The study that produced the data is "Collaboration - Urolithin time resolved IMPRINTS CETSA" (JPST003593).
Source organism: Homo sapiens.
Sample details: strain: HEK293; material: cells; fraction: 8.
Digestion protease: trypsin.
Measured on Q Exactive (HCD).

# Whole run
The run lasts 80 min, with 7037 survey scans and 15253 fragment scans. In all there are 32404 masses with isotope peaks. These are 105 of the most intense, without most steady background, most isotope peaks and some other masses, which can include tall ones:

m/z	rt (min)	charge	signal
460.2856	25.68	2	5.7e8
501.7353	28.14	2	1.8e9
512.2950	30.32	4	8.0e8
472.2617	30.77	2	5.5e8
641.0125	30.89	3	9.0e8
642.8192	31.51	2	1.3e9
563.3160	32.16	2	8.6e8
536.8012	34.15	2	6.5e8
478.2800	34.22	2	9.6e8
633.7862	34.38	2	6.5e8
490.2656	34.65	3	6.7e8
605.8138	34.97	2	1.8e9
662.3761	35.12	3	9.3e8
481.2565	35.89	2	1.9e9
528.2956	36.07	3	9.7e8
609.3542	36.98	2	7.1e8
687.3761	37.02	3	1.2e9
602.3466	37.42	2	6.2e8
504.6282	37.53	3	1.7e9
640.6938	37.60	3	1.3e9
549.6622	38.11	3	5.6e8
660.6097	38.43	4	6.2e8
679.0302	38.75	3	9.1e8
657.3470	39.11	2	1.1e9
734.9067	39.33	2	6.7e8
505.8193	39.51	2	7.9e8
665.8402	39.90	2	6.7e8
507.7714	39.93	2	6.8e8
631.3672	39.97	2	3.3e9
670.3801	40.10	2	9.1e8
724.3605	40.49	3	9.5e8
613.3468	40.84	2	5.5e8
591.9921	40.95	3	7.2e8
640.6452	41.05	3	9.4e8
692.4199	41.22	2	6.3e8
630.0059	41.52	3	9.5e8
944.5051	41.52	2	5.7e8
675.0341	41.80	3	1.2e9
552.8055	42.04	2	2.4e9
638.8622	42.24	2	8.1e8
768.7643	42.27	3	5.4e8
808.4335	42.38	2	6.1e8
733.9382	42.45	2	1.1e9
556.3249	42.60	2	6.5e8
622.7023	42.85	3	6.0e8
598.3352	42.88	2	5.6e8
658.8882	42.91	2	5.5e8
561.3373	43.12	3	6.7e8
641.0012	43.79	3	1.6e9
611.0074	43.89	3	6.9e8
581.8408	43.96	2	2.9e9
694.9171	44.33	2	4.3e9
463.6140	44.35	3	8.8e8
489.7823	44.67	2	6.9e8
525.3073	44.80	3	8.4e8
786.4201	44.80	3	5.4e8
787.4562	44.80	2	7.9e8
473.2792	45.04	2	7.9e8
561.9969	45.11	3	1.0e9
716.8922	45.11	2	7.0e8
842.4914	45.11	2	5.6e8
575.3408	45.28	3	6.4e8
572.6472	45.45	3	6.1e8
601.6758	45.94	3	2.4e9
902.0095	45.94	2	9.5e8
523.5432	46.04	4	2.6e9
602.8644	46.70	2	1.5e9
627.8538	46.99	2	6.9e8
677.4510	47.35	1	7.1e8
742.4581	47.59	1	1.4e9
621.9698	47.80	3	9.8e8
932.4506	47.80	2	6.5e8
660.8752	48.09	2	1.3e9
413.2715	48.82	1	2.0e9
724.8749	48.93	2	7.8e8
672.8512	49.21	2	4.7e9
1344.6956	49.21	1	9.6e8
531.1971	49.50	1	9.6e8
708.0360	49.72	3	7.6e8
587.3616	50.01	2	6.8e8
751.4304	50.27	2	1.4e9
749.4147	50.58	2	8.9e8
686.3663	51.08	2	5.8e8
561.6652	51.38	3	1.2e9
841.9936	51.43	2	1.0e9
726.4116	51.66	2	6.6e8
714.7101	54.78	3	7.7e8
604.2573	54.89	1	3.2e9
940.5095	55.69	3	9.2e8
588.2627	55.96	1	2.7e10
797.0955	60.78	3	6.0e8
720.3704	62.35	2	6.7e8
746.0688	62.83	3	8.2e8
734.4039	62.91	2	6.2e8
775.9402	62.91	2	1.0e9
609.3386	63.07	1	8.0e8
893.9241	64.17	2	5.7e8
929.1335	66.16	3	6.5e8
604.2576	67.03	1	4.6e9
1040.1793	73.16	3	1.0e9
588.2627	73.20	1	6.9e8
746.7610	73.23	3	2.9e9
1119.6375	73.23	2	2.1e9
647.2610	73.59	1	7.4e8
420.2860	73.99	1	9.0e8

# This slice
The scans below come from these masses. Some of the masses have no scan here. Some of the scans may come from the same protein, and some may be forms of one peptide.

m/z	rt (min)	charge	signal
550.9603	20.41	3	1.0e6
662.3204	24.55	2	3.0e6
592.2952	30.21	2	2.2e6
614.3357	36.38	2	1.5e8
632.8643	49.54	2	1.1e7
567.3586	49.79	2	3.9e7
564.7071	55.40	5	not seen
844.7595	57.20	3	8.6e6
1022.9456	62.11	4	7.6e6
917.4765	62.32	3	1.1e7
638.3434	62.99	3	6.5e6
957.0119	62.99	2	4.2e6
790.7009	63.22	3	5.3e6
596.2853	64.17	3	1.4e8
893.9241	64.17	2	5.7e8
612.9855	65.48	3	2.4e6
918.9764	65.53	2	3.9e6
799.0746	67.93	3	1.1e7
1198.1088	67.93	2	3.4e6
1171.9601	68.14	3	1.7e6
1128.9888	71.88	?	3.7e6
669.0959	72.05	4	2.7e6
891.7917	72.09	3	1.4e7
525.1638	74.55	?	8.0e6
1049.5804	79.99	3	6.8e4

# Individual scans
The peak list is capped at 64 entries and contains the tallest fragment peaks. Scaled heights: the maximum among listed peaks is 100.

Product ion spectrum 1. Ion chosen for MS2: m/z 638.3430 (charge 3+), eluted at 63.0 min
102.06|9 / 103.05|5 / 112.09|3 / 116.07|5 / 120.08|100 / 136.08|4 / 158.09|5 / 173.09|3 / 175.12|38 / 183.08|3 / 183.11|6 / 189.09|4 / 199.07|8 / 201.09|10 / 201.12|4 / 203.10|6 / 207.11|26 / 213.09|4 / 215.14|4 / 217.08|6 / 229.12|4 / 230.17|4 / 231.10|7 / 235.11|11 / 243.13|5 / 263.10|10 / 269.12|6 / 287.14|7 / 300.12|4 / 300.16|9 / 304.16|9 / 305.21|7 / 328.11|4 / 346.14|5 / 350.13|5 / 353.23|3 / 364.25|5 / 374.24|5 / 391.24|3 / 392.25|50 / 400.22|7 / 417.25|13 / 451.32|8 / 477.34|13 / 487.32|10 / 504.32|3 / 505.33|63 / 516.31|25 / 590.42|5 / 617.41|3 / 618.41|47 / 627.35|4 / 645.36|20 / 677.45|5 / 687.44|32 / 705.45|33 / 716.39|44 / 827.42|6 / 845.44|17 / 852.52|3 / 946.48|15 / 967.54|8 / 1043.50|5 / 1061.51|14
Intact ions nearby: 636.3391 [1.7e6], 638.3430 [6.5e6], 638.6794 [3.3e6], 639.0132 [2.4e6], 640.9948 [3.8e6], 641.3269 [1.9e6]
Assigned peaks:
m/z 102.06: imm. E
m/z 112.09: imm. R-NH3
m/z 120.08: imm. F
m/z 158.09: y1-NH3
m/z 173.09: int EA-CO
m/z 175.12: y1
m/z 183.08: int EA-H2O
m/z 183.11: int LS-H2O
m/z 189.09: int DT-CO
m/z 199.07: int DT-H2O
m/z 201.09: int EA
m/z 201.12: int LS
m/z 203.10: int TE-CO
m/z 207.11: int SF-CO
m/z 213.09: int TE-H2O
m/z 215.14: int LE-CO
m/z 217.08: int DT
m/z 229.12: int EV
m/z 231.10: int TE
m/z 235.11: int SF
m/z 243.13: int LE
m/z 263.10: int FD
m/z 287.14: y2-NH3
m/z 300.16: int AEV
m/z 304.16: y2
m/z 305.21: whole tag
m/z 350.13: int SFD
m/z 364.25: a1
m/z 392.25: b1
m/z 400.22: y3-NH3
m/z 417.25: y3
m/z 477.34: a2
m/z 487.32: b2-H2O
m/z 505.33: b2
m/z 516.31: y4
m/z 590.42: a3
m/z 618.41: b3
m/z 627.35: y5-H2O
m/z 645.36: y5
m/z 677.45: a4
m/z 687.44: b4-H2O
m/z 705.45: b4
m/z 716.39: y6
m/z 827.42: y7-H2O
m/z 845.44: y7
m/z 852.52: b5
m/z 946.48: y8
m/z 967.54: b6
m/z 1043.50: y9-H2O
m/z 1061.51: y9
Sequence: (tmtpro)-SILSFDTEAEVLER 0.99
From: 4-trimethylaminobutyraldehyde dehydrogenase (ALDH9A1, P49189)

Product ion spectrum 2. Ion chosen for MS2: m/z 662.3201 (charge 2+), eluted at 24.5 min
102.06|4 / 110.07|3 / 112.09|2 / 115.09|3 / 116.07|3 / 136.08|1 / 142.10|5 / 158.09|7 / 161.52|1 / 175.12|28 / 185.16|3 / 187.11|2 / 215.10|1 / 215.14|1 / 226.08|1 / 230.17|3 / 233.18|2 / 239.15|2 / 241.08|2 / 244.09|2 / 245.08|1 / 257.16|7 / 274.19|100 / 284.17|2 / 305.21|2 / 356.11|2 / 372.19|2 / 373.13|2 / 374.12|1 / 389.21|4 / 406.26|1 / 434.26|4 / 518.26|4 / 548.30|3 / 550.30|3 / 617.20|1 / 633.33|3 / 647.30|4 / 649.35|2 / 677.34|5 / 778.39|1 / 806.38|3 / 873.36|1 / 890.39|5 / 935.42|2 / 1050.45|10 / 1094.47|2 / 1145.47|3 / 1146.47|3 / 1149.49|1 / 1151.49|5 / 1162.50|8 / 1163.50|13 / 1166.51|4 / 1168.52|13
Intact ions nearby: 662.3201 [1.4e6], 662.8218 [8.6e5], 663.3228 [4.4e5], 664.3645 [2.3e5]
Assigned peaks:
m/z 102.06: imm. E
m/z 112.09: imm. R-NH3
m/z 158.09: y1-NH3
m/z 175.12: y1
m/z 187.11: int DV-CO
m/z 215.10: int DV
m/z 226.08: int NE-H2O
m/z 244.09: int NE
m/z 245.08: int ED
m/z 257.16: y2-NH3
m/z 274.19: y2
m/z 305.21: whole tag
m/z 356.11: int EED-H2O
m/z 372.19: y3-NH3
m/z 373.13: int NEE
m/z 374.12: int EED
m/z 389.21: y3
m/z 406.26: a1
m/z 434.26: b1
m/z 518.26: y4
m/z 548.30: b2
m/z 647.30: y5
m/z 649.35: a3
m/z 677.34: b3
m/z 778.39: a4
m/z 806.38: b4
m/z 873.36: y7-NH3
m/z 890.39: y7
m/z 935.42: b5
m/z 1050.45: b6
Sequence: (tmtpro)-ENEEEDVR 0.99
From: Isoform 3 of Pericentriolar material 1 protein (PCM1, Q15154-3)

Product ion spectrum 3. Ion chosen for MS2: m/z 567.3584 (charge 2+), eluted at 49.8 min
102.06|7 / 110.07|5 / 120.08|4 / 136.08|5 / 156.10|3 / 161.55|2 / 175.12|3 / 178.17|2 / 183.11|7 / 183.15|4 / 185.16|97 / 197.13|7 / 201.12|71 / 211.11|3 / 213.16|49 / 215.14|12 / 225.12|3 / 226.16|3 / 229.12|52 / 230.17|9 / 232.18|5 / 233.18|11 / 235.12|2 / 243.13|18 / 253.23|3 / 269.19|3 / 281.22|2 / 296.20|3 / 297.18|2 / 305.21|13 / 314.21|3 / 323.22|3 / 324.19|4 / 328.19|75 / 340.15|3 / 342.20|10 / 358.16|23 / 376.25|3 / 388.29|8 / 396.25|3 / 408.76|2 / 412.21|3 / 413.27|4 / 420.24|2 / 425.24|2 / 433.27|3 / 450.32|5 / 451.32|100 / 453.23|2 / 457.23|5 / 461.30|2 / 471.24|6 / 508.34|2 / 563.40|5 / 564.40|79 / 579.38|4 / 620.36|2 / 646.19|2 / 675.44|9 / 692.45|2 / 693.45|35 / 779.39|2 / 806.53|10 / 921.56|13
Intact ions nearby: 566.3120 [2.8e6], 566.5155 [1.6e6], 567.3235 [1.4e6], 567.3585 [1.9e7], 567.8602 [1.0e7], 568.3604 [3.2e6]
Assigned peaks:
m/z 102.06: imm. E
m/z 185.16: a2
m/z 201.12: int LD-CO
m/z 213.16: b2
m/z 215.14: int LE-CO
m/z 225.12: int LE-H2O
m/z 229.12: int LD
m/z 243.13: int LE
m/z 305.21: whole tag
m/z 328.19: b3
m/z 340.15: int DLE-H2O
m/z 342.20: int LDL
m/z 358.16: int DLE
m/z 451.32: y1
m/z 471.24: int LDLE
m/z 564.40: y2
m/z 675.44: y3-H2O
m/z 693.45: y3
m/z 806.53: y4
m/z 921.56: y5
Sequence: VLDLELK(tmtpro) 0.95
From: Annexin A1 (ANXA1, P04083)

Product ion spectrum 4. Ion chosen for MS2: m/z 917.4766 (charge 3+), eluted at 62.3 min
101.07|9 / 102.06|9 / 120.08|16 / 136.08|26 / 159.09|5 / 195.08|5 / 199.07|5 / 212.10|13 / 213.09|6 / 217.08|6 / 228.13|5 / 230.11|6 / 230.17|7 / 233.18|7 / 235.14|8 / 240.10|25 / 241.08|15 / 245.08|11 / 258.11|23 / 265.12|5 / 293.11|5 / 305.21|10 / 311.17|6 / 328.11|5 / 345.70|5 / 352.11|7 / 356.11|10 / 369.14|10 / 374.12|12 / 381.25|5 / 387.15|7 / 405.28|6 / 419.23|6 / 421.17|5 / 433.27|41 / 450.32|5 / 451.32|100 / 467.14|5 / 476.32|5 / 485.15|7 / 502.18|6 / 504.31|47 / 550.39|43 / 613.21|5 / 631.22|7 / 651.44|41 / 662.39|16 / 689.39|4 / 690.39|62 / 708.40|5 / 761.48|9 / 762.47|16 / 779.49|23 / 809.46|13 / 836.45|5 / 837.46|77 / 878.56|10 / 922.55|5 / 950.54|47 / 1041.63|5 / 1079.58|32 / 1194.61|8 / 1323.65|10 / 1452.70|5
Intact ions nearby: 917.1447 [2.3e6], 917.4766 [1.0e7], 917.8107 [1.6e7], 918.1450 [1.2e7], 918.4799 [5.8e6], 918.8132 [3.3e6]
Assigned peaks:
m/z 101.07: imm. Q
m/z 102.06: imm. E
m/z 120.08: imm. F
m/z 136.08: imm. Y
m/z 159.09: imm. W
m/z 212.10: int QT-H2O
m/z 217.08: int EN(deam)-CO
m/z 228.13: int VQ
m/z 230.11: int QT
m/z 240.10: int EQ-H2O
m/z 245.08: int EN(deam)
m/z 258.11: int EQ
m/z 265.12: int EY-CO
m/z 293.11: int EY
m/z 305.21: whole tag
m/z 356.11: int EN(deam)E-H2O
m/z 369.14: int EEQ-H2O
m/z 374.12: int EN(deam)E
m/z 381.25: y4-H2O²⁺
m/z 387.15: int EEQ
m/z 405.28: a1
m/z 421.17: int QEY
m/z 433.27: b1
m/z 451.32: y1
m/z 476.32: a2
m/z 502.18: int N(deam)EEQ
m/z 504.31: b2
m/z 550.39: y2
m/z 651.44: y3
m/z 662.39: a3
m/z 690.39: b3
m/z 761.48: y4-H2O
m/z 762.47: y4-NH3
m/z 779.49: y4
m/z 809.46: a4
m/z 837.46: b4
m/z 878.56: y5
m/z 922.55: a5
m/z 950.54: b5
m/z 1041.63: y6
m/z 1079.58: b6
m/z 1194.61: b7
m/z 1323.65: b8
m/z 1452.70: b9
Sequence: (tmtpro)-QAWFIEN(deam)EEQEYVQTVK(tmtpro) 0.99
From: Annexin A1 (ANXA1, P04083)

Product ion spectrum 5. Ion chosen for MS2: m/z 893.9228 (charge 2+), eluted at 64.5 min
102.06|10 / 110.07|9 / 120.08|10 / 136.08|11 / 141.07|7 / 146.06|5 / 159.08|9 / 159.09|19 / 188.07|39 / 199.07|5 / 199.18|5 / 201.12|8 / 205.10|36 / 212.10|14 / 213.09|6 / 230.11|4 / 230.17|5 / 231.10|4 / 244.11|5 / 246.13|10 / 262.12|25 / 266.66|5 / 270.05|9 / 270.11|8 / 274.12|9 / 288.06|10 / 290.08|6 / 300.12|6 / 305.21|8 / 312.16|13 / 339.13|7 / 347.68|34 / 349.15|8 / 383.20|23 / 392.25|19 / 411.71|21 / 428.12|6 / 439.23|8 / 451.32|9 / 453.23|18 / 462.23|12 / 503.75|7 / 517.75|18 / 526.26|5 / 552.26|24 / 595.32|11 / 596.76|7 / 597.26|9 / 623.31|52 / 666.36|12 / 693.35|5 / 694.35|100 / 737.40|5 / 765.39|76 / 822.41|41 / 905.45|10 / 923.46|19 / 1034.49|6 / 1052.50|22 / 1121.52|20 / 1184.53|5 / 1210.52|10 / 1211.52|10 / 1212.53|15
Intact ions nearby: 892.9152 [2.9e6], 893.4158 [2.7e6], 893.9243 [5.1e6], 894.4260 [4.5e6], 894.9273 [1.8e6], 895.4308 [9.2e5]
Assigned peaks:
m/z 102.06: imm. E
m/z 141.07: int GT-H2O
m/z 159.08: int GT
m/z 159.09: imm. W
m/z 201.12: int IS
m/z 205.10: y1
m/z 212.10: int AGT-H2O
m/z 213.09: int TE-H2O
m/z 230.11: int AGT
m/z 231.10: int TE
m/z 244.11: y2-H2O
m/z 246.13: int C(cam)L-CO
m/z 262.12: y2
m/z 274.12: int C(cam)L
m/z 290.08: int EC(cam)
m/z 305.21: whole tag
m/z 349.15: y3
m/z 392.25: b1
m/z 462.23: y4
m/z 595.32: a3
m/z 623.31: b3
m/z 666.36: a4
m/z 694.35: b4
m/z 737.40: a5
m/z 765.39: b5
m/z 822.41: b6
m/z 905.45: b7-H2O
m/z 923.46: b7
m/z 1034.49: b8-H2O
m/z 1052.50: b8
m/z 1184.53: a9
m/z 1212.53: b9
Sequence: (tmtpro)-SC(cam)AAAGTEC(cam)LISGW 0.99
From: Trypsin (P00761, Sus scrofa), a common contaminant

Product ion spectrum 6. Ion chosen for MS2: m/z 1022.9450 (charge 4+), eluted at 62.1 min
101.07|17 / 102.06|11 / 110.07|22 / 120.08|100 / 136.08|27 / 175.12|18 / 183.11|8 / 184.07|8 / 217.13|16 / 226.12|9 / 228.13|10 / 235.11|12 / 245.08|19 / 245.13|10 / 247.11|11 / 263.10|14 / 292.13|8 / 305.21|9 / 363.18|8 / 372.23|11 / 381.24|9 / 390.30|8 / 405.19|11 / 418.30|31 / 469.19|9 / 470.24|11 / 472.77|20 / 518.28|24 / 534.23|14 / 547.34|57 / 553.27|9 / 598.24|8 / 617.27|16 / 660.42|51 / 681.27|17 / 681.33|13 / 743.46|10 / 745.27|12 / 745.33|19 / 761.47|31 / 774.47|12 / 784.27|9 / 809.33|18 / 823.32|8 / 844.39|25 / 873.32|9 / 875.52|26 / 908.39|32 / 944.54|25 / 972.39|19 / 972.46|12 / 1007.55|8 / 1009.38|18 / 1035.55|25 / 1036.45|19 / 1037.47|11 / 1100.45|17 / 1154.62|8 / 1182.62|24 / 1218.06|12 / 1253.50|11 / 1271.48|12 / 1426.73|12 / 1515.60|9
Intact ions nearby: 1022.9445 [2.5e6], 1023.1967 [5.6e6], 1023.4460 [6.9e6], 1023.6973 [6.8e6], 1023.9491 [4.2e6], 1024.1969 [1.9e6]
Assigned peaks:
m/z 101.07: imm. Q
m/z 102.06: imm. E
m/z 110.07: imm. H
m/z 120.08: imm. F
m/z 136.08: imm. Y
m/z 175.12: y1
m/z 217.13: int FP-CO
m/z 226.12: int PQ
m/z 228.13: int VQ
m/z 235.11: int DF-CO
m/z 245.08: int ED
m/z 245.13: int FP
m/z 263.10: int DF
m/z 292.13: int QY
m/z 305.21: whole tag
m/z 363.18: int PQH
m/z 390.30: a1
m/z 418.30: b1
m/z 469.19: y3
m/z 470.24: int PFPQ
m/z 547.34: b2
m/z 598.24: y4
m/z 660.42: b3
m/z 681.27: y5-CH4SO
m/z 743.46: b4-H2O
m/z 745.27: y5
m/z 761.47: b4
m/z 809.33: y6-CH4SO
m/z 873.32: y6
m/z 875.52: b5
m/z 972.39: y7-CH4SO
m/z 1007.55: a6
m/z 1035.55: b6
m/z 1100.45: y8-CH4SO
m/z 1154.62: a7
m/z 1182.62: b7
m/z 1218.06: b18²⁺
m/z 1426.73: b9
Sequence: (tmtpro)-LEITNC(cam)FPFPQHTEDDADFDEVQYQM(ox)EMM(diox)R 0.20 or (tmtpro)-LEITNC(cam)FPFPQHTEDDADFDEVQYQM(ox)EM(diox)MR 0.15 or another sequence or form 0.65
Same sequence; the site is what is uncertain.
From: Eukaryotic translation initiation factor 3 subunit H (EIF3H, O15372), if the peptide is right

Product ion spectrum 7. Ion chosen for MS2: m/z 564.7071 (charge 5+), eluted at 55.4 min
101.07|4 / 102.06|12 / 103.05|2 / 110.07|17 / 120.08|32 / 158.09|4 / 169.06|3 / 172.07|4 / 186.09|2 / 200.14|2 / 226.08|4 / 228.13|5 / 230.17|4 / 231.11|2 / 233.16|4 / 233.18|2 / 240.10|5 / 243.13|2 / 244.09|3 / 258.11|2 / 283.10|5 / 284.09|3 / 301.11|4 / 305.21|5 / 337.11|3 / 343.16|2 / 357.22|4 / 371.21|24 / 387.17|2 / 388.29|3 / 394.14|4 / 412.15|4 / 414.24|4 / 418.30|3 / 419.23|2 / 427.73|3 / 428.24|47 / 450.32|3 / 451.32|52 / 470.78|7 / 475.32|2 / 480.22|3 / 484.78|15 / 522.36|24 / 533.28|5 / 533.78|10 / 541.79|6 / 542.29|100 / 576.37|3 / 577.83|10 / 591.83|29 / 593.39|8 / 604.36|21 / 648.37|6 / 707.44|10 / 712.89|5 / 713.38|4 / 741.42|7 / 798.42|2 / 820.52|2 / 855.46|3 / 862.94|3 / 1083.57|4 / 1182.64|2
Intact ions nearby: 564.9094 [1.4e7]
Assigned peaks:
m/z 101.07: imm. Q
m/z 102.06: imm. E
m/z 110.07: imm. H
m/z 120.08: imm. F
m/z 158.09: int NA-CO
m/z 172.07: int GN
m/z 186.09: int NA
m/z 200.14: int NI-CO
m/z 226.08: int NE-H2O
m/z 228.13: int NI
m/z 240.10: int EQ-H2O
m/z 243.13: int LE
m/z 244.09: int NE
m/z 258.11: int EQ
m/z 283.10: int EGN-H2O
m/z 301.11: int EGN
m/z 305.21: whole tag
m/z 343.16: int NID
m/z 371.21: b4²⁺
m/z 418.30: b1
m/z 419.23: b5-H2O²⁺
m/z 428.24: b5²⁺
m/z 451.32: y1
m/z 475.32: b2
m/z 480.22: int HNID
m/z 484.78: b6²⁺
m/z 522.36: y2
m/z 533.28: b7-H2O²⁺
m/z 533.78: b7-NH3²⁺
m/z 542.29: b7²⁺
m/z 576.37: a3
m/z 591.83: b8²⁺
m/z 593.39: y3
m/z 604.36: b3
m/z 648.37: b9²⁺
m/z 707.44: y4
m/z 712.89: b10²⁺
m/z 741.42: b4
m/z 798.42: b12²⁺
m/z 820.52: y5
m/z 855.46: b5
m/z 862.94: b13²⁺
m/z 1083.57: b7
m/z 1182.64: b8
Sequence: (tmtpro)-LGEHNIDVLEGNEQFINAAK(tmtpro) 0.99
From: Trypsin (P00761, Sus scrofa), a common contaminant

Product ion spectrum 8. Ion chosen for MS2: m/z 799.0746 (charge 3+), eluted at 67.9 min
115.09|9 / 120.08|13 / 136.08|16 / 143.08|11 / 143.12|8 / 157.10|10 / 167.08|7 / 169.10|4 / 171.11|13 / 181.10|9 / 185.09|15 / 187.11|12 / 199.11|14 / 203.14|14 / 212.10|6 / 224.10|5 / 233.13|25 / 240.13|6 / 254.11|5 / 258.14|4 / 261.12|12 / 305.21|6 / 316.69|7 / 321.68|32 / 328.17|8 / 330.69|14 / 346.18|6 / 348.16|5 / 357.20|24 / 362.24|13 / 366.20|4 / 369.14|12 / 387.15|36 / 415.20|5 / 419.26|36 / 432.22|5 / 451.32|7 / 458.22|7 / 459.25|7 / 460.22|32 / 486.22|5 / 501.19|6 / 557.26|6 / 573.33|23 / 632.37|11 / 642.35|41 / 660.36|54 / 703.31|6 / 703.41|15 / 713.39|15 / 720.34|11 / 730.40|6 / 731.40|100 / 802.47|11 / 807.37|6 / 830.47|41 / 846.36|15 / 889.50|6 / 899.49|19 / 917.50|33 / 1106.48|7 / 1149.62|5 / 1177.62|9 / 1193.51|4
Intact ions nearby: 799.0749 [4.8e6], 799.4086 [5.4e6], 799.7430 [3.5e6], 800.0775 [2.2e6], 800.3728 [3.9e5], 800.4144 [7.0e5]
Assigned peaks:
m/z 115.09: int AA-CO
m/z 120.08: imm. F
m/z 136.08: imm. Y
m/z 143.08: int AA
m/z 143.12: int AV-CO
m/z 157.10: int SP-CO
m/z 167.08: int SP-H2O
m/z 169.10: int VS-H2O
m/z 171.11: int AV
m/z 181.10: int PT-H2O
m/z 185.09: int SP
m/z 187.11: int VS
m/z 199.11: int PT
m/z 203.14: y2
m/z 212.10: int NP
m/z 233.13: int PY-CO
m/z 240.13: int SAV-H2O
m/z 258.14: int SAV
m/z 261.12: int PY
m/z 305.21: whole tag
m/z 328.17: int PTF-H2O
m/z 346.18: int PTF
m/z 348.16: int SPY
m/z 362.24: b1
m/z 387.15: int PSSD
m/z 419.26: b2
m/z 460.22: int PTFN
m/z 486.22: int PSSDV
m/z 557.26: int PSSDVA
m/z 573.33: b4
m/z 632.37: a5
m/z 642.35: b5-H2O
m/z 660.36: b5
m/z 703.41: a6
m/z 713.39: b6-H2O
m/z 720.34: int PYPTFN
m/z 731.40: b6
m/z 802.47: a7
m/z 830.47: b7
m/z 889.50: a8
m/z 899.49: b8-H2O
m/z 917.50: b8
m/z 1149.62: a10
m/z 1177.62: b10
Sequence: (tmtpro)-GGPGSAVSPYPTFNPSSDVAAL 0.90
From: Annexin A1 (ANXA1, P04083)

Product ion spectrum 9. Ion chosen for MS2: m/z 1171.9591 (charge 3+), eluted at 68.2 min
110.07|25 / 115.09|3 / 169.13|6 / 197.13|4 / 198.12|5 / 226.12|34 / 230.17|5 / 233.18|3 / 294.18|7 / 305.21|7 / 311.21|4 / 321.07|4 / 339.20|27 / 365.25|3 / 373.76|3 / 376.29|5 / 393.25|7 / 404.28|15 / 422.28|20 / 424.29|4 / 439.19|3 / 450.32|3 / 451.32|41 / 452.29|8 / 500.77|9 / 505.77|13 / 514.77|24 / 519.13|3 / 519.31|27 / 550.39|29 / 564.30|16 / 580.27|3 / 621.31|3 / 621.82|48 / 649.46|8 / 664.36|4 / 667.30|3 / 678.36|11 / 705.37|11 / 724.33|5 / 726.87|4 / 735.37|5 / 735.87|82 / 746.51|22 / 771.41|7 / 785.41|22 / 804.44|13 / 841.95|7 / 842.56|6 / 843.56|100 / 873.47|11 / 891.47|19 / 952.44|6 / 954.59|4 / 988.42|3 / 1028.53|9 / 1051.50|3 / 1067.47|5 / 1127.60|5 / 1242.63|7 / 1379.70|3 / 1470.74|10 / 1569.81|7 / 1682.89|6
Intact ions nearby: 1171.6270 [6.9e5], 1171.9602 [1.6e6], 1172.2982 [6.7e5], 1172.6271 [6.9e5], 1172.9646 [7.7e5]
Assigned peaks: nothing assigned
Sequence: unidentified

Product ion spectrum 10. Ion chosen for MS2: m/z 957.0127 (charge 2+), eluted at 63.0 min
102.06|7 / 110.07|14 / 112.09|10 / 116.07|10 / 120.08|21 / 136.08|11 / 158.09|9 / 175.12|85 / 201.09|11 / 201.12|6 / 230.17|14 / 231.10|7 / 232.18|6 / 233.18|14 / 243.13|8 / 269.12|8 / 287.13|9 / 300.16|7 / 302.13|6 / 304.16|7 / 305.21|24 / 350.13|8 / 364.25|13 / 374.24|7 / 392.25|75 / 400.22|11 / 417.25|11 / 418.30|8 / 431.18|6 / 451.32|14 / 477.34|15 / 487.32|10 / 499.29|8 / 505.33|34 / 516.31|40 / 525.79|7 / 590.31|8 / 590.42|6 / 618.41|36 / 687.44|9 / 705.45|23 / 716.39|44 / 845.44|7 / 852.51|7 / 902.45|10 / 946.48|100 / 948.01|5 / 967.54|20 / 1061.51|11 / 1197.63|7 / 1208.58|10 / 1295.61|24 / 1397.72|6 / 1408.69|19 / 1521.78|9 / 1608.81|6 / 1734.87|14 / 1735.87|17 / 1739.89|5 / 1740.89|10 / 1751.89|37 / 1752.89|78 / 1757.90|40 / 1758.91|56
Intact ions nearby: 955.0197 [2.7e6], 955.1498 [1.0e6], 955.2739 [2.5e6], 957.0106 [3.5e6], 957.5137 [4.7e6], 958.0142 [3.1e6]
The same neutral mass as scan 1, in a different charge state and at about the same time. Shared peaks include scan 1's y1, y2, y3, y4, y6, y7, y8 and y9.
Assigned peaks:
m/z 102.06: imm. E
m/z 112.09: imm. R-NH3
m/z 120.08: imm. F
m/z 158.09: y1-NH3
m/z 175.12: y1
m/z 201.09: int EA
m/z 201.12: int LS
m/z 231.10: int TE
m/z 243.13: int LE
m/z 287.13: y2-NH3
m/z 300.16: int AEV
m/z 302.13: int TEA
m/z 304.16: y2
m/z 305.21: whole tag
m/z 350.13: int SFD
m/z 364.25: a1
m/z 392.25: b1
m/z 400.22: y3-NH3
m/z 417.25: y3
m/z 431.18: int TEAE
m/z 477.34: a2
m/z 487.32: b2-H2O
m/z 499.29: y4-NH3
m/z 505.33: b2
m/z 516.31: y4
m/z 590.42: a3
m/z 618.41: b3
m/z 687.44: b4-H2O
m/z 705.45: b4
m/z 716.39: y6
m/z 845.44: y7
m/z 852.51: b5
m/z 946.48: y8
m/z 948.01: prec-H2O²⁺
m/z 967.54: b6
m/z 1061.51: y9
m/z 1197.63: b8
m/z 1208.58: y10
m/z 1295.61: y11
m/z 1397.72: b10
m/z 1408.69: y12
m/z 1521.78: y13
Sequence: (tmtpro)-SILSFDTEAEVLER 0.99
From: 4-trimethylaminobutyraldehyde dehydrogenase (ALDH9A1, P49189)

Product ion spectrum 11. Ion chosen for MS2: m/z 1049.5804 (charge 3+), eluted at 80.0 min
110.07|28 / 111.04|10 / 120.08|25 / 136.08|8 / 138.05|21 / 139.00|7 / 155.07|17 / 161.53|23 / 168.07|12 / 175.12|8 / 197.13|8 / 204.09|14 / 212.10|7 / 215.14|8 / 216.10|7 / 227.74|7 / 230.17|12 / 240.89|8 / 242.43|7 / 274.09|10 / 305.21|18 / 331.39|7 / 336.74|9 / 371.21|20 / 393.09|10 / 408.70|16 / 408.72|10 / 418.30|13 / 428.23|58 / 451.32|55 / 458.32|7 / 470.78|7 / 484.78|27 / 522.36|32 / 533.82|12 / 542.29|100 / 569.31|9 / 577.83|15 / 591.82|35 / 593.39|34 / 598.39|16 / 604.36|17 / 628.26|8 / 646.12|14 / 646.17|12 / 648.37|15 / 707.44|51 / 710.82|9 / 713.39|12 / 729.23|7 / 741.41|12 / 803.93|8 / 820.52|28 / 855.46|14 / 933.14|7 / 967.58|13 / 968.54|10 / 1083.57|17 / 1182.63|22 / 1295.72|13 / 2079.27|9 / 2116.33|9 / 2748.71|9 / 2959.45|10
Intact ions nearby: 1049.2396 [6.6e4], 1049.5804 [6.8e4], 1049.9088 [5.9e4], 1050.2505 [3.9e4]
Relative to scan 7, this peptide measures about 327.22 Da heavier. The peaks in common include that scan's b5, b5²⁺, b6²⁺, b7, b7²⁺, b8, b8²⁺ and b9²⁺.
Assigned peaks:
m/z 110.07: imm. H
m/z 120.08: imm. F
m/z 215.14: y2-H2O
m/z 305.21: whole tag
m/z 371.21: b4²⁺
m/z 418.30: b1
m/z 428.23: b5²⁺
m/z 484.78: b6²⁺
m/z 542.29: b7²⁺
m/z 591.82: b8²⁺
m/z 604.36: b3
m/z 648.37: b9²⁺
m/z 741.41: b4
m/z 855.46: b5
m/z 968.54: b6
m/z 1083.57: b7
m/z 1182.63: b8
m/z 1295.72: b9
Sequence: (tmtpro)-LGEHNIDVLEGNEQFINAAK(tmtpro)IIT 0.90
From: Trypsin (P00761, Sus scrofa), a common contaminant

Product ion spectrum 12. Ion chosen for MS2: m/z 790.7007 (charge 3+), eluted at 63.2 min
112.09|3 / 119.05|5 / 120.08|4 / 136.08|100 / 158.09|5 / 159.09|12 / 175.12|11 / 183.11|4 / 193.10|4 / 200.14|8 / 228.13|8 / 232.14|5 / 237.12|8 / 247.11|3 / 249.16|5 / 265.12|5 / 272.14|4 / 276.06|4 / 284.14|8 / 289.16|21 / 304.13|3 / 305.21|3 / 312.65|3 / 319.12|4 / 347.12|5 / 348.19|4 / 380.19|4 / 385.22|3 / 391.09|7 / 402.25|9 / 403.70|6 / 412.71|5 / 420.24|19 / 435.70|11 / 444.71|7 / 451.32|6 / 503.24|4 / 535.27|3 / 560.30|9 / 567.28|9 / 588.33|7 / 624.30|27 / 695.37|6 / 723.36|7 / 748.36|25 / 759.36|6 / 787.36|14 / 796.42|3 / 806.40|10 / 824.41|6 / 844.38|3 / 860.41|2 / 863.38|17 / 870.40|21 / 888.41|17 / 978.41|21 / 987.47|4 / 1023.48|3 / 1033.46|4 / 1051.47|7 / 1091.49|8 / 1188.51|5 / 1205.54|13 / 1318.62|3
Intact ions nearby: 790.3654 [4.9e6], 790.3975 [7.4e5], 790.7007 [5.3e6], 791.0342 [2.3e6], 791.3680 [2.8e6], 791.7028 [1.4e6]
Assigned peaks:
m/z 112.09: imm. R-NH3
m/z 136.08: imm. Y
m/z 158.09: y1-NH3
m/z 159.09: imm. W
m/z 175.12: y1
m/z 200.14: int LN-CO
m/z 228.13: int LN
m/z 232.14: y2
m/z 237.12: int YT-CO
m/z 247.11: int YT-H2O
m/z 265.12: int YT
m/z 272.14: y3-NH3
m/z 276.06: int DC(cam)
m/z 289.16: y3
m/z 305.21: whole tag
m/z 319.12: int C(cam)W-CO
m/z 347.12: int C(cam)W
m/z 385.22: y4-NH3
m/z 391.09: int DDC(cam)
m/z 402.25: y4
m/z 420.24: b1
m/z 560.30: b3-CH4SO
m/z 567.28: b2
m/z 588.33: y5
m/z 624.30: b3
m/z 723.36: b4-CH4SO
m/z 748.36: y6
m/z 759.36: a4
m/z 787.36: b4
m/z 824.41: b5-CH4SO
m/z 860.41: a5
m/z 863.38: y7
m/z 870.40: b5-H2O
m/z 888.41: b5
m/z 978.41: y8
m/z 987.47: b6-CH4SO
m/z 1023.48: a6
m/z 1033.46: b6-H2O
m/z 1051.47: b6
m/z 1091.49: y9
m/z 1188.51: y10-NH3
m/z 1205.54: y10
m/z 1318.62: y11
Sequence: (tmtpro)-DM(ox)GYTYLNIDDC(cam)WIGGR via the M+1 peak 0.99
From: Alpha-N-acetylgalactosaminidase (NAGA, P17050)

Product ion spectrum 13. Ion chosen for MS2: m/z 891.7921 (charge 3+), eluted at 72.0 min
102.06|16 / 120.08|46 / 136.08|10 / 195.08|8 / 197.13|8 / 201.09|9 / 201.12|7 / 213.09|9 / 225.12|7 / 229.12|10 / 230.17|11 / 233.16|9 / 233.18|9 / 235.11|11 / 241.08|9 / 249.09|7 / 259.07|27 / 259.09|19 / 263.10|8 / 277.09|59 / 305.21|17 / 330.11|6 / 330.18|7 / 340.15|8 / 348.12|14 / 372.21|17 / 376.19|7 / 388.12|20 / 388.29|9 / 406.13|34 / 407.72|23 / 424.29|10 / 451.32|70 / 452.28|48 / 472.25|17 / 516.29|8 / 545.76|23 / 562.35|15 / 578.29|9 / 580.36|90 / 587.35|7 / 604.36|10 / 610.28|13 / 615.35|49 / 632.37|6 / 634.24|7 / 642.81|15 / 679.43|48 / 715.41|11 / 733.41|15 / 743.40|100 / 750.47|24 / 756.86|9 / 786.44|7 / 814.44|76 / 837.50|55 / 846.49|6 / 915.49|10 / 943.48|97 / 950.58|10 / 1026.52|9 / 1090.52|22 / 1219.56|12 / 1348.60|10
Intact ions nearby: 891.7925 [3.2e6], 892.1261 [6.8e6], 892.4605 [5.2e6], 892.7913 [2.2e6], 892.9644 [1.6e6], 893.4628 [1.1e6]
Assigned peaks:
m/z 102.06: imm. E
m/z 120.08: imm. F
m/z 136.08: imm. Y
m/z 201.09: int AE
m/z 201.12: int IS
m/z 229.12: int LD
m/z 235.11: int DF-CO
m/z 241.08: int EE-H2O
m/z 249.09: int EM(ox)-CO
m/z 259.07: int EM(ox)-H2O
m/z 259.09: int EE
m/z 263.10: int DF
m/z 277.09: int EM(ox)
m/z 305.21: whole tag
m/z 330.11: int AEM(ox)-H2O
m/z 348.12: int AEM(ox)
m/z 376.19: int LDF
m/z 388.12: int EM(ox)E-H2O
m/z 406.13: int EM(ox)E
m/z 424.29: a1
m/z 451.32: y1
m/z 452.28: b1
m/z 562.35: y2-H2O
m/z 580.36: y2
m/z 587.35: a2
m/z 615.35: b2
m/z 679.43: y3
m/z 715.41: a3
m/z 743.40: b3
m/z 750.47: y4
m/z 786.44: a4
m/z 814.44: b4
m/z 837.50: y5
m/z 915.49: a5
m/z 943.48: b5
m/z 950.58: y6
m/z 1026.52: b6-CH4SO
m/z 1090.52: b6
m/z 1219.56: b7
m/z 1348.60: b8
Sequence: (tmtpro)-FYQAEM(ox)EELDFISAVEK(tmtpro) 0.99
From: Serpin B6 (SERPINB6, P35237)

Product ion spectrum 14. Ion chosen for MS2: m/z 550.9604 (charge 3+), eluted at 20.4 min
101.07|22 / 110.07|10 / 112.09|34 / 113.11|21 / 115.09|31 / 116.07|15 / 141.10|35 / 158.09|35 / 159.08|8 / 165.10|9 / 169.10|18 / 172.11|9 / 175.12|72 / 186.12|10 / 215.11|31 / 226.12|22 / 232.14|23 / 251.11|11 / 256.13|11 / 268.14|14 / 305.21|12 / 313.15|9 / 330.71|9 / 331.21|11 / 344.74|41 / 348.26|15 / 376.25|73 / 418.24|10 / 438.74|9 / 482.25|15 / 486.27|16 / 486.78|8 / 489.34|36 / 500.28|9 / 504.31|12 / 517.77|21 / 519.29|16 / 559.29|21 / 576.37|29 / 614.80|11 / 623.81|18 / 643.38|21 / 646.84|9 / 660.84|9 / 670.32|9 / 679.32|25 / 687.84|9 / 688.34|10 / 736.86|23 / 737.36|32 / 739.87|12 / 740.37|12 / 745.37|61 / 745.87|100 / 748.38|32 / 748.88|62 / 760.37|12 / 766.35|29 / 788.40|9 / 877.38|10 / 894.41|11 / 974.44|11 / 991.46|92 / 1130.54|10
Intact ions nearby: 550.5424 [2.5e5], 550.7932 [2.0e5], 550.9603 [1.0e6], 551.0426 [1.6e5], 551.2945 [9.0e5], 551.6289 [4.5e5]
Assigned peaks:
m/z 101.07: imm. Q
m/z 112.09: imm. R-NH3
m/z 158.09: y1-NH3
m/z 175.12: y1
m/z 215.11: y2-NH3
m/z 232.14: y2
m/z 305.21: whole tag
m/z 313.15: int PQS
m/z 330.71: b3²⁺
m/z 331.21: y3
m/z 348.26: a1
m/z 376.25: b1
m/z 418.24: y4
m/z 486.78: b6²⁺
m/z 504.31: b2
m/z 519.29: y5
m/z 643.38: b3-NH3
m/z 660.84: b9²⁺
m/z 679.32: y6
m/z 766.35: y7
m/z 877.38: y8-NH3
m/z 894.41: y8
m/z 974.44: y9-NH3
m/z 991.46: y9
m/z 1130.54: y10-NH3
Sequence: (tmtpro)-AQRPQSC(cam)TSVGR 0.99
From: G2 and S phase-expressed protein 1 (GTSE1, Q9NYZ3)

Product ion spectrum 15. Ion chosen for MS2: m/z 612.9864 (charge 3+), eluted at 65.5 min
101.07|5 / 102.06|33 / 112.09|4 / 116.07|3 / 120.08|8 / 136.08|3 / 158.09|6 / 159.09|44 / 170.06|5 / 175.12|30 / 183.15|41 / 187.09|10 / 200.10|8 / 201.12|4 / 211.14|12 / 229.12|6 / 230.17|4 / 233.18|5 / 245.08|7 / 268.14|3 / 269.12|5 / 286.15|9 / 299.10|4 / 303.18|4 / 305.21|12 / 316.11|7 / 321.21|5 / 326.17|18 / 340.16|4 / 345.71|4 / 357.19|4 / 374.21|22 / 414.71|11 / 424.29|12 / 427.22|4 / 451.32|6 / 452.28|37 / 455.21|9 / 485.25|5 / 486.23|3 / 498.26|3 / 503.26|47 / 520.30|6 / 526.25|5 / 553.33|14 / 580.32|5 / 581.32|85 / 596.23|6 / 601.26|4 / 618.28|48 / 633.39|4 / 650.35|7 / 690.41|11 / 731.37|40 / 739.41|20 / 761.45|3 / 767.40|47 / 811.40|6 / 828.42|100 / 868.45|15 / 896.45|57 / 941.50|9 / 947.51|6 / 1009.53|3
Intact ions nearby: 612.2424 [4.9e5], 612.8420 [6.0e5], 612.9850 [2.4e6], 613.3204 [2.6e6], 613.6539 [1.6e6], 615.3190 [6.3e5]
Assigned peaks:
m/z 101.07: imm. Q
m/z 102.06: imm. E
m/z 112.09: imm. R-NH3
m/z 120.08: imm. F
m/z 158.09: y1-NH3
m/z 159.09: imm. W
m/z 175.12: y1
m/z 183.15: int LP-CO
m/z 200.10: int AQ
m/z 201.12: int LD-CO
m/z 211.14: int LP
m/z 229.12: int LD
m/z 245.08: int DE
m/z 286.15: y2-NH3
m/z 303.18: y2
m/z 305.21: whole tag
m/z 316.11: int DEA
m/z 326.17: int PLD
m/z 357.19: y3-NH3
m/z 374.21: y3
m/z 414.71: y7²⁺
m/z 424.29: a1
m/z 452.28: b1
m/z 455.21: int PLDE
m/z 485.25: y4-H2O
m/z 486.23: y4-NH3
m/z 503.26: y4
m/z 526.25: int PLDEA
m/z 553.33: a2
m/z 581.32: b2
m/z 601.26: y5-NH3
m/z 618.28: y5
m/z 731.37: y6
m/z 739.41: a3
m/z 767.40: b3
m/z 811.40: y7-NH3
m/z 828.42: y7
m/z 868.45: a4
m/z 896.45: b4
m/z 941.50: y8
m/z 1009.53: b5
Sequence: (tmtpro)-FEWELPLDEAQR 0.99
From: Extended synaptotagmin-1 (ESYT1, Q9BSJ8)

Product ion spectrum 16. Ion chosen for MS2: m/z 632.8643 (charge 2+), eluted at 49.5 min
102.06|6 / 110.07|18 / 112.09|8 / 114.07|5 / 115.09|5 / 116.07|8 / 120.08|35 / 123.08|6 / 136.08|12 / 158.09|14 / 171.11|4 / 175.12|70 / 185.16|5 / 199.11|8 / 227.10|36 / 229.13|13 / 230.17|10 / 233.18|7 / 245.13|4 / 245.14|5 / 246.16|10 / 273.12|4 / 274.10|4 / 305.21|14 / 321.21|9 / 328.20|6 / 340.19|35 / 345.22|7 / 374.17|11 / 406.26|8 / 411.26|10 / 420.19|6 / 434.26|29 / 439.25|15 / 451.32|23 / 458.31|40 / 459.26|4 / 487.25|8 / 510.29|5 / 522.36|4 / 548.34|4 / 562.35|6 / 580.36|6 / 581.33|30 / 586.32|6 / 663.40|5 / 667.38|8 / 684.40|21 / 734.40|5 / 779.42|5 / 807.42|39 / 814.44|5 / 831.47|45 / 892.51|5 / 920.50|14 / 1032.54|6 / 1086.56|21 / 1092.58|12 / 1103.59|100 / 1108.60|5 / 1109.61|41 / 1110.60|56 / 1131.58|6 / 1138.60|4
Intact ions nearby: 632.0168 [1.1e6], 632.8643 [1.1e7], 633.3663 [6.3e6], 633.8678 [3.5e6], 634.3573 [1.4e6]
Assigned peaks:
m/z 102.06: imm. E
m/z 112.09: imm. R-NH3
m/z 120.08: imm. F
m/z 158.09: y1-NH3
m/z 171.11: int VA
m/z 175.12: y1
m/z 199.11: int PE-CO
m/z 227.10: int PE
m/z 229.13: y2-NH3
m/z 245.13: int FP
m/z 246.16: y2
m/z 305.21: whole tag
m/z 328.20: y3-NH3
m/z 340.19: int PEL
m/z 345.22: y3
m/z 374.17: int FPE
m/z 406.26: a1
m/z 434.26: b1
m/z 439.25: int PELV
m/z 458.31: y4
m/z 487.25: int FPEL
m/z 510.29: int PELVA
m/z 581.33: b2
m/z 667.38: y6-NH3
m/z 684.40: y6
m/z 779.42: a4
m/z 807.42: b4
m/z 814.44: y7-NH3
m/z 831.47: y7
m/z 892.51: a5
m/z 920.50: b5
Sequence: (tmtpro)-EFPELVAR 0.99
From: Protein ecdysoneless homolog (ECD, O95905)

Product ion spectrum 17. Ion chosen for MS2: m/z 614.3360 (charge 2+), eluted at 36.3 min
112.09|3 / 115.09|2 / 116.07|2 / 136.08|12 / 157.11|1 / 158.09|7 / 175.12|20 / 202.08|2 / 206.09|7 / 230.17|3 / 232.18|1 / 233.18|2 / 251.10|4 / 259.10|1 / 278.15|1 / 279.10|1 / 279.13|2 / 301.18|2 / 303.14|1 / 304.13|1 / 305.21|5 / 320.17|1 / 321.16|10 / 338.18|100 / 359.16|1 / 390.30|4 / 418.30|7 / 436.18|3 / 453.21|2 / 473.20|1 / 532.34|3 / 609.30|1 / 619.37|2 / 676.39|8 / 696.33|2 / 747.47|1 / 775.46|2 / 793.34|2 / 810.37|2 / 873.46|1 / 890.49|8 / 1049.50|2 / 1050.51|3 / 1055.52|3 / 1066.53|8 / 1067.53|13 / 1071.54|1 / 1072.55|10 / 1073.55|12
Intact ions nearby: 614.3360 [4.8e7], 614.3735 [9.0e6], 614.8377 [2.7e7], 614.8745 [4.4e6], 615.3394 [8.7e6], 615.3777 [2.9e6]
Assigned peaks:
m/z 112.09: imm. R-NH3
m/z 136.08: imm. Y
m/z 157.11: y1-H2O
m/z 158.09: y1-NH3
m/z 175.12: y1
m/z 202.08: int NS
m/z 251.10: int DY-CO
m/z 259.10: int NSG
m/z 279.10: int DY
m/z 305.21: whole tag
m/z 320.17: y2-H2O
m/z 321.16: y2-NH3
m/z 338.18: y2
m/z 359.16: int SGVD
m/z 390.30: a1
m/z 418.30: b1
m/z 436.18: y3-NH3
m/z 453.21: y3
m/z 532.34: b2
m/z 609.30: y5
m/z 619.37: b3
m/z 676.39: b4
m/z 696.33: y6
m/z 747.47: a5
m/z 775.46: b5
m/z 793.34: y7-NH3
m/z 810.37: y7
m/z 873.46: b6-NH3
m/z 890.49: b6
Sequence: (tmtpro)-LNSGVDYR 0.99
From: U6 snRNA-associated Sm-like protein LSm6 (LSM6, P62312)

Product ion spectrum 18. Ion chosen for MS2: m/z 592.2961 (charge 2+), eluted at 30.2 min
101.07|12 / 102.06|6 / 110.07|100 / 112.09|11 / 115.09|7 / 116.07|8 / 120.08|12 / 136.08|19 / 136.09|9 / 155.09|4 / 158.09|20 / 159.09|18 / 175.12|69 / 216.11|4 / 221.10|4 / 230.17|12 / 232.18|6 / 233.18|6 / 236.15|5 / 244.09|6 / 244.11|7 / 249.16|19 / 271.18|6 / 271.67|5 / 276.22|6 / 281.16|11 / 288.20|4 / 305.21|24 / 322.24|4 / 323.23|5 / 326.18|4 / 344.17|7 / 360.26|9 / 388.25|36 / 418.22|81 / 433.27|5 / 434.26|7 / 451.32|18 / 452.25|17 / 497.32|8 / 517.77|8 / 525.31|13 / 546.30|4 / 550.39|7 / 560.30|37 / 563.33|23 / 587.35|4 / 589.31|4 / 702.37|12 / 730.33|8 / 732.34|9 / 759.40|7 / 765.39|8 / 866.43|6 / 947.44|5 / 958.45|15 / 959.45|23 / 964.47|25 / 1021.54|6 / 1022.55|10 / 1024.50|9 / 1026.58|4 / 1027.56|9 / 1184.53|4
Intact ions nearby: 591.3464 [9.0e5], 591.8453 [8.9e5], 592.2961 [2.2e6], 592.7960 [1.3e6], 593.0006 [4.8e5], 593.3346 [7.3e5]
Assigned peaks:
m/z 101.07: imm. Q
m/z 112.09: imm. R-NH3
m/z 158.09: y1-NH3
m/z 159.09: imm. W
m/z 175.12: y1
m/z 305.21: whole tag
m/z 344.17: y2-NH3
m/z 418.22: y3
m/z 452.25: b1
m/z 560.30: prec-CH4SO²⁺
m/z 587.35: b3-CH4SO
m/z 702.37: b4-CH4SO
m/z 732.34: y6
m/z 759.40: b5-CH4SO
Sequence: (tmtpro)-M(ox)AQDGWR 0.85 or another sequence or form 0.15
From: Alpha-N-acetylgalactosaminidase (NAGA, P17050)

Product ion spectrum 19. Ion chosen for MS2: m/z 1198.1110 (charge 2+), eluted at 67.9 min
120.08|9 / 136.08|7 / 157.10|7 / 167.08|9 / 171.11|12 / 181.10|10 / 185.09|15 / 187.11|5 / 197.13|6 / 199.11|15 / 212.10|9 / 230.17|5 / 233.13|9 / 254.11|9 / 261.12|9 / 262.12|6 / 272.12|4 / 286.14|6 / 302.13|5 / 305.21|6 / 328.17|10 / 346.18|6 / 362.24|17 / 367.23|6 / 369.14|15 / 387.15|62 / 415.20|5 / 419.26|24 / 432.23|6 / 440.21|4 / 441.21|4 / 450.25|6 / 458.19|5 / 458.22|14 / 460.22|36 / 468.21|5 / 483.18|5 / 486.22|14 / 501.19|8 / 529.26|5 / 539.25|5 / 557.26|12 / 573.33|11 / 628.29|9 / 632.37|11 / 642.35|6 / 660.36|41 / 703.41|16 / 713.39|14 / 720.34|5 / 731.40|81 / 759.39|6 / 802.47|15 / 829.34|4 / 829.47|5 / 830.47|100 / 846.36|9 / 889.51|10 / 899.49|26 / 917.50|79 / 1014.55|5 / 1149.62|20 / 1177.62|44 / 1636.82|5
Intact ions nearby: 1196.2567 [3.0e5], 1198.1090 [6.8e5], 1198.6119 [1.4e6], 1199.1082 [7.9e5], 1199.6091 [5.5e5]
The same neutral mass as scan 8, at another charge and at about the same time. The peaks in common include scan 8's b1, b2, b4, b5, b6, b7, b8 and b10.
Assigned peaks:
m/z 120.08: imm. F
m/z 136.08: imm. Y
m/z 157.10: int SP-CO
m/z 167.08: int SP-H2O
m/z 171.11: int AV
m/z 181.10: int PT-H2O
m/z 185.09: int SP
m/z 187.11: int VS
m/z 199.11: int PT
m/z 212.10: int NP
m/z 233.13: int PY-CO
m/z 254.11: int PSS-H2O
m/z 261.12: int PY
m/z 262.12: int FN
m/z 272.12: int PSS
m/z 286.14: int DVA
m/z 302.13: int SDV
m/z 305.21: whole tag
m/z 328.17: int PTF-H2O
m/z 346.18: int PTF
m/z 362.24: b1
m/z 387.15: int PSSD
m/z 419.26: b2
m/z 460.22: int PTFN
m/z 486.22: int PSSDV
m/z 557.26: int PSSDVA
m/z 573.33: b4
m/z 632.37: a5
m/z 642.35: b5-H2O
m/z 660.36: b5
m/z 703.41: a6
m/z 713.39: b6-H2O
m/z 720.34: int PYPTFN
m/z 731.40: b6
m/z 759.39: y8
m/z 802.47: a7
m/z 830.47: b7
m/z 889.51: a8
m/z 899.49: b8-H2O
m/z 917.50: b8
m/z 1014.55: b9
m/z 1149.62: a10
m/z 1177.62: b10
m/z 1636.82: b14
Sequence: (tmtpro)-GGPGSAVSPYPTFNPSSDVAAL 0.90
From: Annexin A1 (ANXA1, P04083)

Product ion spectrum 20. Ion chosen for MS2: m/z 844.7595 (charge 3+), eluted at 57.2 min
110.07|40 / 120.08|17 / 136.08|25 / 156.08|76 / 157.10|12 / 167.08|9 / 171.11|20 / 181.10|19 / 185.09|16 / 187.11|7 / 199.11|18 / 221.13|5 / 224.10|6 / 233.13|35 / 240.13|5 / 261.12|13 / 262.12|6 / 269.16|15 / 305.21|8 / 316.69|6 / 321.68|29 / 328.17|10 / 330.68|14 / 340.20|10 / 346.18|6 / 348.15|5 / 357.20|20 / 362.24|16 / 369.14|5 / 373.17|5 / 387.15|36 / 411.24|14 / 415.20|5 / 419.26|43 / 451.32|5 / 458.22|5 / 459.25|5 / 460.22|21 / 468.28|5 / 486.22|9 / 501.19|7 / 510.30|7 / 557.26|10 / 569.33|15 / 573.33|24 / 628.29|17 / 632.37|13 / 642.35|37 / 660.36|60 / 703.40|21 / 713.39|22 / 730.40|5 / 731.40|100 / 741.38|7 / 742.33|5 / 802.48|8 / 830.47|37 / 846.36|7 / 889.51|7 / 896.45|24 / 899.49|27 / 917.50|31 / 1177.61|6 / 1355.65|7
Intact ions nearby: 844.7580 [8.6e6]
Relative to scan 19, the neutral mass is about 137.05 Da heavier. Shared peaks include scan 19's b1, b2, b4, b5, b6, b7, b8 and b10. Moved by the same mass: that scan's y8 to 896.45 (y9 here).
Assigned peaks:
m/z 110.07: imm. H
m/z 120.08: imm. F
m/z 136.08: imm. Y
m/z 156.08: y1
m/z 157.10: int SP-CO
m/z 167.08: int SP-H2O
m/z 171.11: int AV
m/z 181.10: int PT-H2O
m/z 185.09: int SP
m/z 187.11: int VS
m/z 199.11: int PT
m/z 233.13: int PY-CO
m/z 261.12: int PY
m/z 262.12: int FN
m/z 269.16: y2
m/z 305.21: whole tag
m/z 328.17: int PTF-H2O
m/z 340.20: y3
m/z 346.18: int PTF
m/z 348.15: int SPY
m/z 362.24: b1
m/z 373.17: int SDVA
m/z 387.15: int PSSD
m/z 411.24: y4
m/z 419.26: b2
m/z 460.22: int PTFN
m/z 486.22: int PSSDV
m/z 510.30: y5
m/z 557.26: int PSSDVA
m/z 573.33: b4
m/z 632.37: a5
m/z 642.35: b5-H2O
m/z 660.36: b5
m/z 703.40: a6
m/z 713.39: b6-H2O
m/z 731.40: b6
m/z 802.48: a7
m/z 830.47: b7
m/z 889.51: a8
m/z 896.45: y9
m/z 899.49: b8-H2O
m/z 917.50: b8
m/z 1177.61: b10
m/z 1355.65: y13
Sequence: (tmtpro)-GGPGSAVSPYPTFNPSSDVAALH 0.99
From: Annexin A1 (ANXA1, P04083)

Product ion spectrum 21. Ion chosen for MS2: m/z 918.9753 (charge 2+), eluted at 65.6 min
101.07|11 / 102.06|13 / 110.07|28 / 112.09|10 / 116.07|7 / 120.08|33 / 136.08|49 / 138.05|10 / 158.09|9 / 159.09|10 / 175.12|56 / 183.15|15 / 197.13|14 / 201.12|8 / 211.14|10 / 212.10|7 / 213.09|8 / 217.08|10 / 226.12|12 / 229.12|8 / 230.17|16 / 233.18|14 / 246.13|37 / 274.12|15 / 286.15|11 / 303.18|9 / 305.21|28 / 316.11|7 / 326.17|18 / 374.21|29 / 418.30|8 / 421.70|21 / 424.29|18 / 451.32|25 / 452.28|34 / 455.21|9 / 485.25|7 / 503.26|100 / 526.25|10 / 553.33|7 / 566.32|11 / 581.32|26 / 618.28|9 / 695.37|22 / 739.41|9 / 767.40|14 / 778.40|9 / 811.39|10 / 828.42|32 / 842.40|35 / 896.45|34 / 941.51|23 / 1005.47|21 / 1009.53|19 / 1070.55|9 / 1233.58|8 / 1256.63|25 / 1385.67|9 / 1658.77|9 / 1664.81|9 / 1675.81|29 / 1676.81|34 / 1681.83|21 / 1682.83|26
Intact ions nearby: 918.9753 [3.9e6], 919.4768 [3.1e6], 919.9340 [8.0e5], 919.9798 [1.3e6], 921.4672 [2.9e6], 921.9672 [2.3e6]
The same neutral mass as scan 15, at another charge and at about the same time. Shared peaks include scan 15's b5, y1, y2, y3, y4, y5, y7 and y8.
Assigned peaks:
m/z 101.07: imm. Q
m/z 102.06: imm. E
m/z 112.09: imm. R-NH3
m/z 120.08: imm. F
m/z 158.09: y1-NH3
m/z 159.09: imm. W
m/z 175.12: y1
m/z 183.15: int LP-CO
m/z 201.12: int LD-CO
m/z 211.14: int LP
m/z 229.12: int LD
m/z 286.15: y2-NH3
m/z 303.18: y2
m/z 305.21: whole tag
m/z 316.11: int DEA
m/z 326.17: int PLD
m/z 374.21: y3
m/z 424.29: a1
m/z 452.28: b1
m/z 455.21: int PLDE
m/z 485.25: y4-H2O
m/z 503.26: y4
m/z 526.25: int PLDEA
m/z 553.33: a2
m/z 581.32: b2
m/z 618.28: y5
m/z 739.41: a3
m/z 767.40: b3
m/z 811.39: y7-NH3
m/z 828.42: y7
m/z 896.45: b4
m/z 941.51: y8
m/z 1009.53: b5
m/z 1070.55: y9
m/z 1256.63: y10
m/z 1385.67: y11
Sequence: (tmtpro)-FEWELPLDEAQR 0.99
From: Extended synaptotagmin-1 (ESYT1, Q9BSJ8)

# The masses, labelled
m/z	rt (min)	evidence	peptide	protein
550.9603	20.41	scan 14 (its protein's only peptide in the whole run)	(tmtpro)-AQRPQSC(cam)TSVGR	GTSE1 (rests on one peptide)
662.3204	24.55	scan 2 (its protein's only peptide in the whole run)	(tmtpro)-ENEEEDVR	PCM1 (rests on one peptide)
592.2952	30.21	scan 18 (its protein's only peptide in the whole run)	(tmtpro)-M(ox)AQDGWR	NAGA (rests on one peptide)
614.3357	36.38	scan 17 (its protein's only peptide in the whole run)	(tmtpro)-LNSGVDYR	LSM6 (rests on one peptide)
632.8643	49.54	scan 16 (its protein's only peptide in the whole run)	(tmtpro)-EFPELVAR	ECD (rests on one peptide)
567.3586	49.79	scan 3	VLDLELK(tmtpro)	ANXA1
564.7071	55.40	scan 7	(tmtpro)-LGEHNIDVLEGNEQFINAAK(tmtpro)	Trypsin (P00761) of Sus scrofa, a contaminant
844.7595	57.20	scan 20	(tmtpro)-GGPGSAVSPYPTFNPSSDVAALH	ANXA1
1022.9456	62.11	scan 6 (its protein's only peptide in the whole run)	(tmtpro)-LEITNC(cam)FPFPQHTEDDADFDEVQYQM(ox)EMM(diox)R (only a guess)	EIF3H, if the peptide is right (rests on one peptide)
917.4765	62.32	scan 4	(tmtpro)-QAWFIEN(deam)EEQEYVQTVK(tmtpro)	ANXA1
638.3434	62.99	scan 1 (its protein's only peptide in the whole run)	(tmtpro)-SILSFDTEAEVLER	ALDH9A1 (rests on one peptide)
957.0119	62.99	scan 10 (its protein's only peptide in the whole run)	(tmtpro)-SILSFDTEAEVLER	ALDH9A1 (rests on one peptide)
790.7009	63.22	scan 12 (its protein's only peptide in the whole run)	(tmtpro)-DM(ox)GYTYLNIDDC(cam)WIGGR via the M+1 peak	NAGA (rests on one peptide)
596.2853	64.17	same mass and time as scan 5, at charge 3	(tmtpro)-SC(cam)AAAGTEC(cam)LISGW	Trypsin (P00761) of Sus scrofa, a contaminant
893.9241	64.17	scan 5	(tmtpro)-SC(cam)AAAGTEC(cam)LISGW	Trypsin (P00761) of Sus scrofa, a contaminant
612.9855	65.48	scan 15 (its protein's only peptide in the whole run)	(tmtpro)-FEWELPLDEAQR	ESYT1 (rests on one peptide)
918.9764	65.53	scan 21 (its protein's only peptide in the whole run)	(tmtpro)-FEWELPLDEAQR	ESYT1 (rests on one peptide)
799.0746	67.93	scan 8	(tmtpro)-GGPGSAVSPYPTFNPSSDVAAL	ANXA1
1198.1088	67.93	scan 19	(tmtpro)-GGPGSAVSPYPTFNPSSDVAAL	ANXA1
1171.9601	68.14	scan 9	unknown	-
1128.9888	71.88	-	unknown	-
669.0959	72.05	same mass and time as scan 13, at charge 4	(tmtpro)-FYQAEM(ox)EELDFISAVEK(tmtpro)	SERPINB6
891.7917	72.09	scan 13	(tmtpro)-FYQAEM(ox)EELDFISAVEK(tmtpro)	SERPINB6
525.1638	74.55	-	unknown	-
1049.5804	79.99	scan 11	(tmtpro)-LGEHNIDVLEGNEQFINAAK(tmtpro)IIT	Trypsin (P00761) of Sus scrofa, a contaminant

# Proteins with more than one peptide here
- Scans 3, 4, 8, 19 and 20: 4 peptides of Annexin A1 (ANXA1, P04083). These scans cover residues 10-26, 30-52 and 251-257 of its 346 residues.
- Scans 5, 7 and 11: 3 peptides of Trypsin (P00761, Sus scrofa), a common contaminant. These scans cover residues 58-80 and 116-129 of its 231 residues.
- Scans 12 and 18: 2 peptides of Alpha-N-acetylgalactosaminidase (NAGA, P17050). These scans cover residues 62-85 of its 411 residues.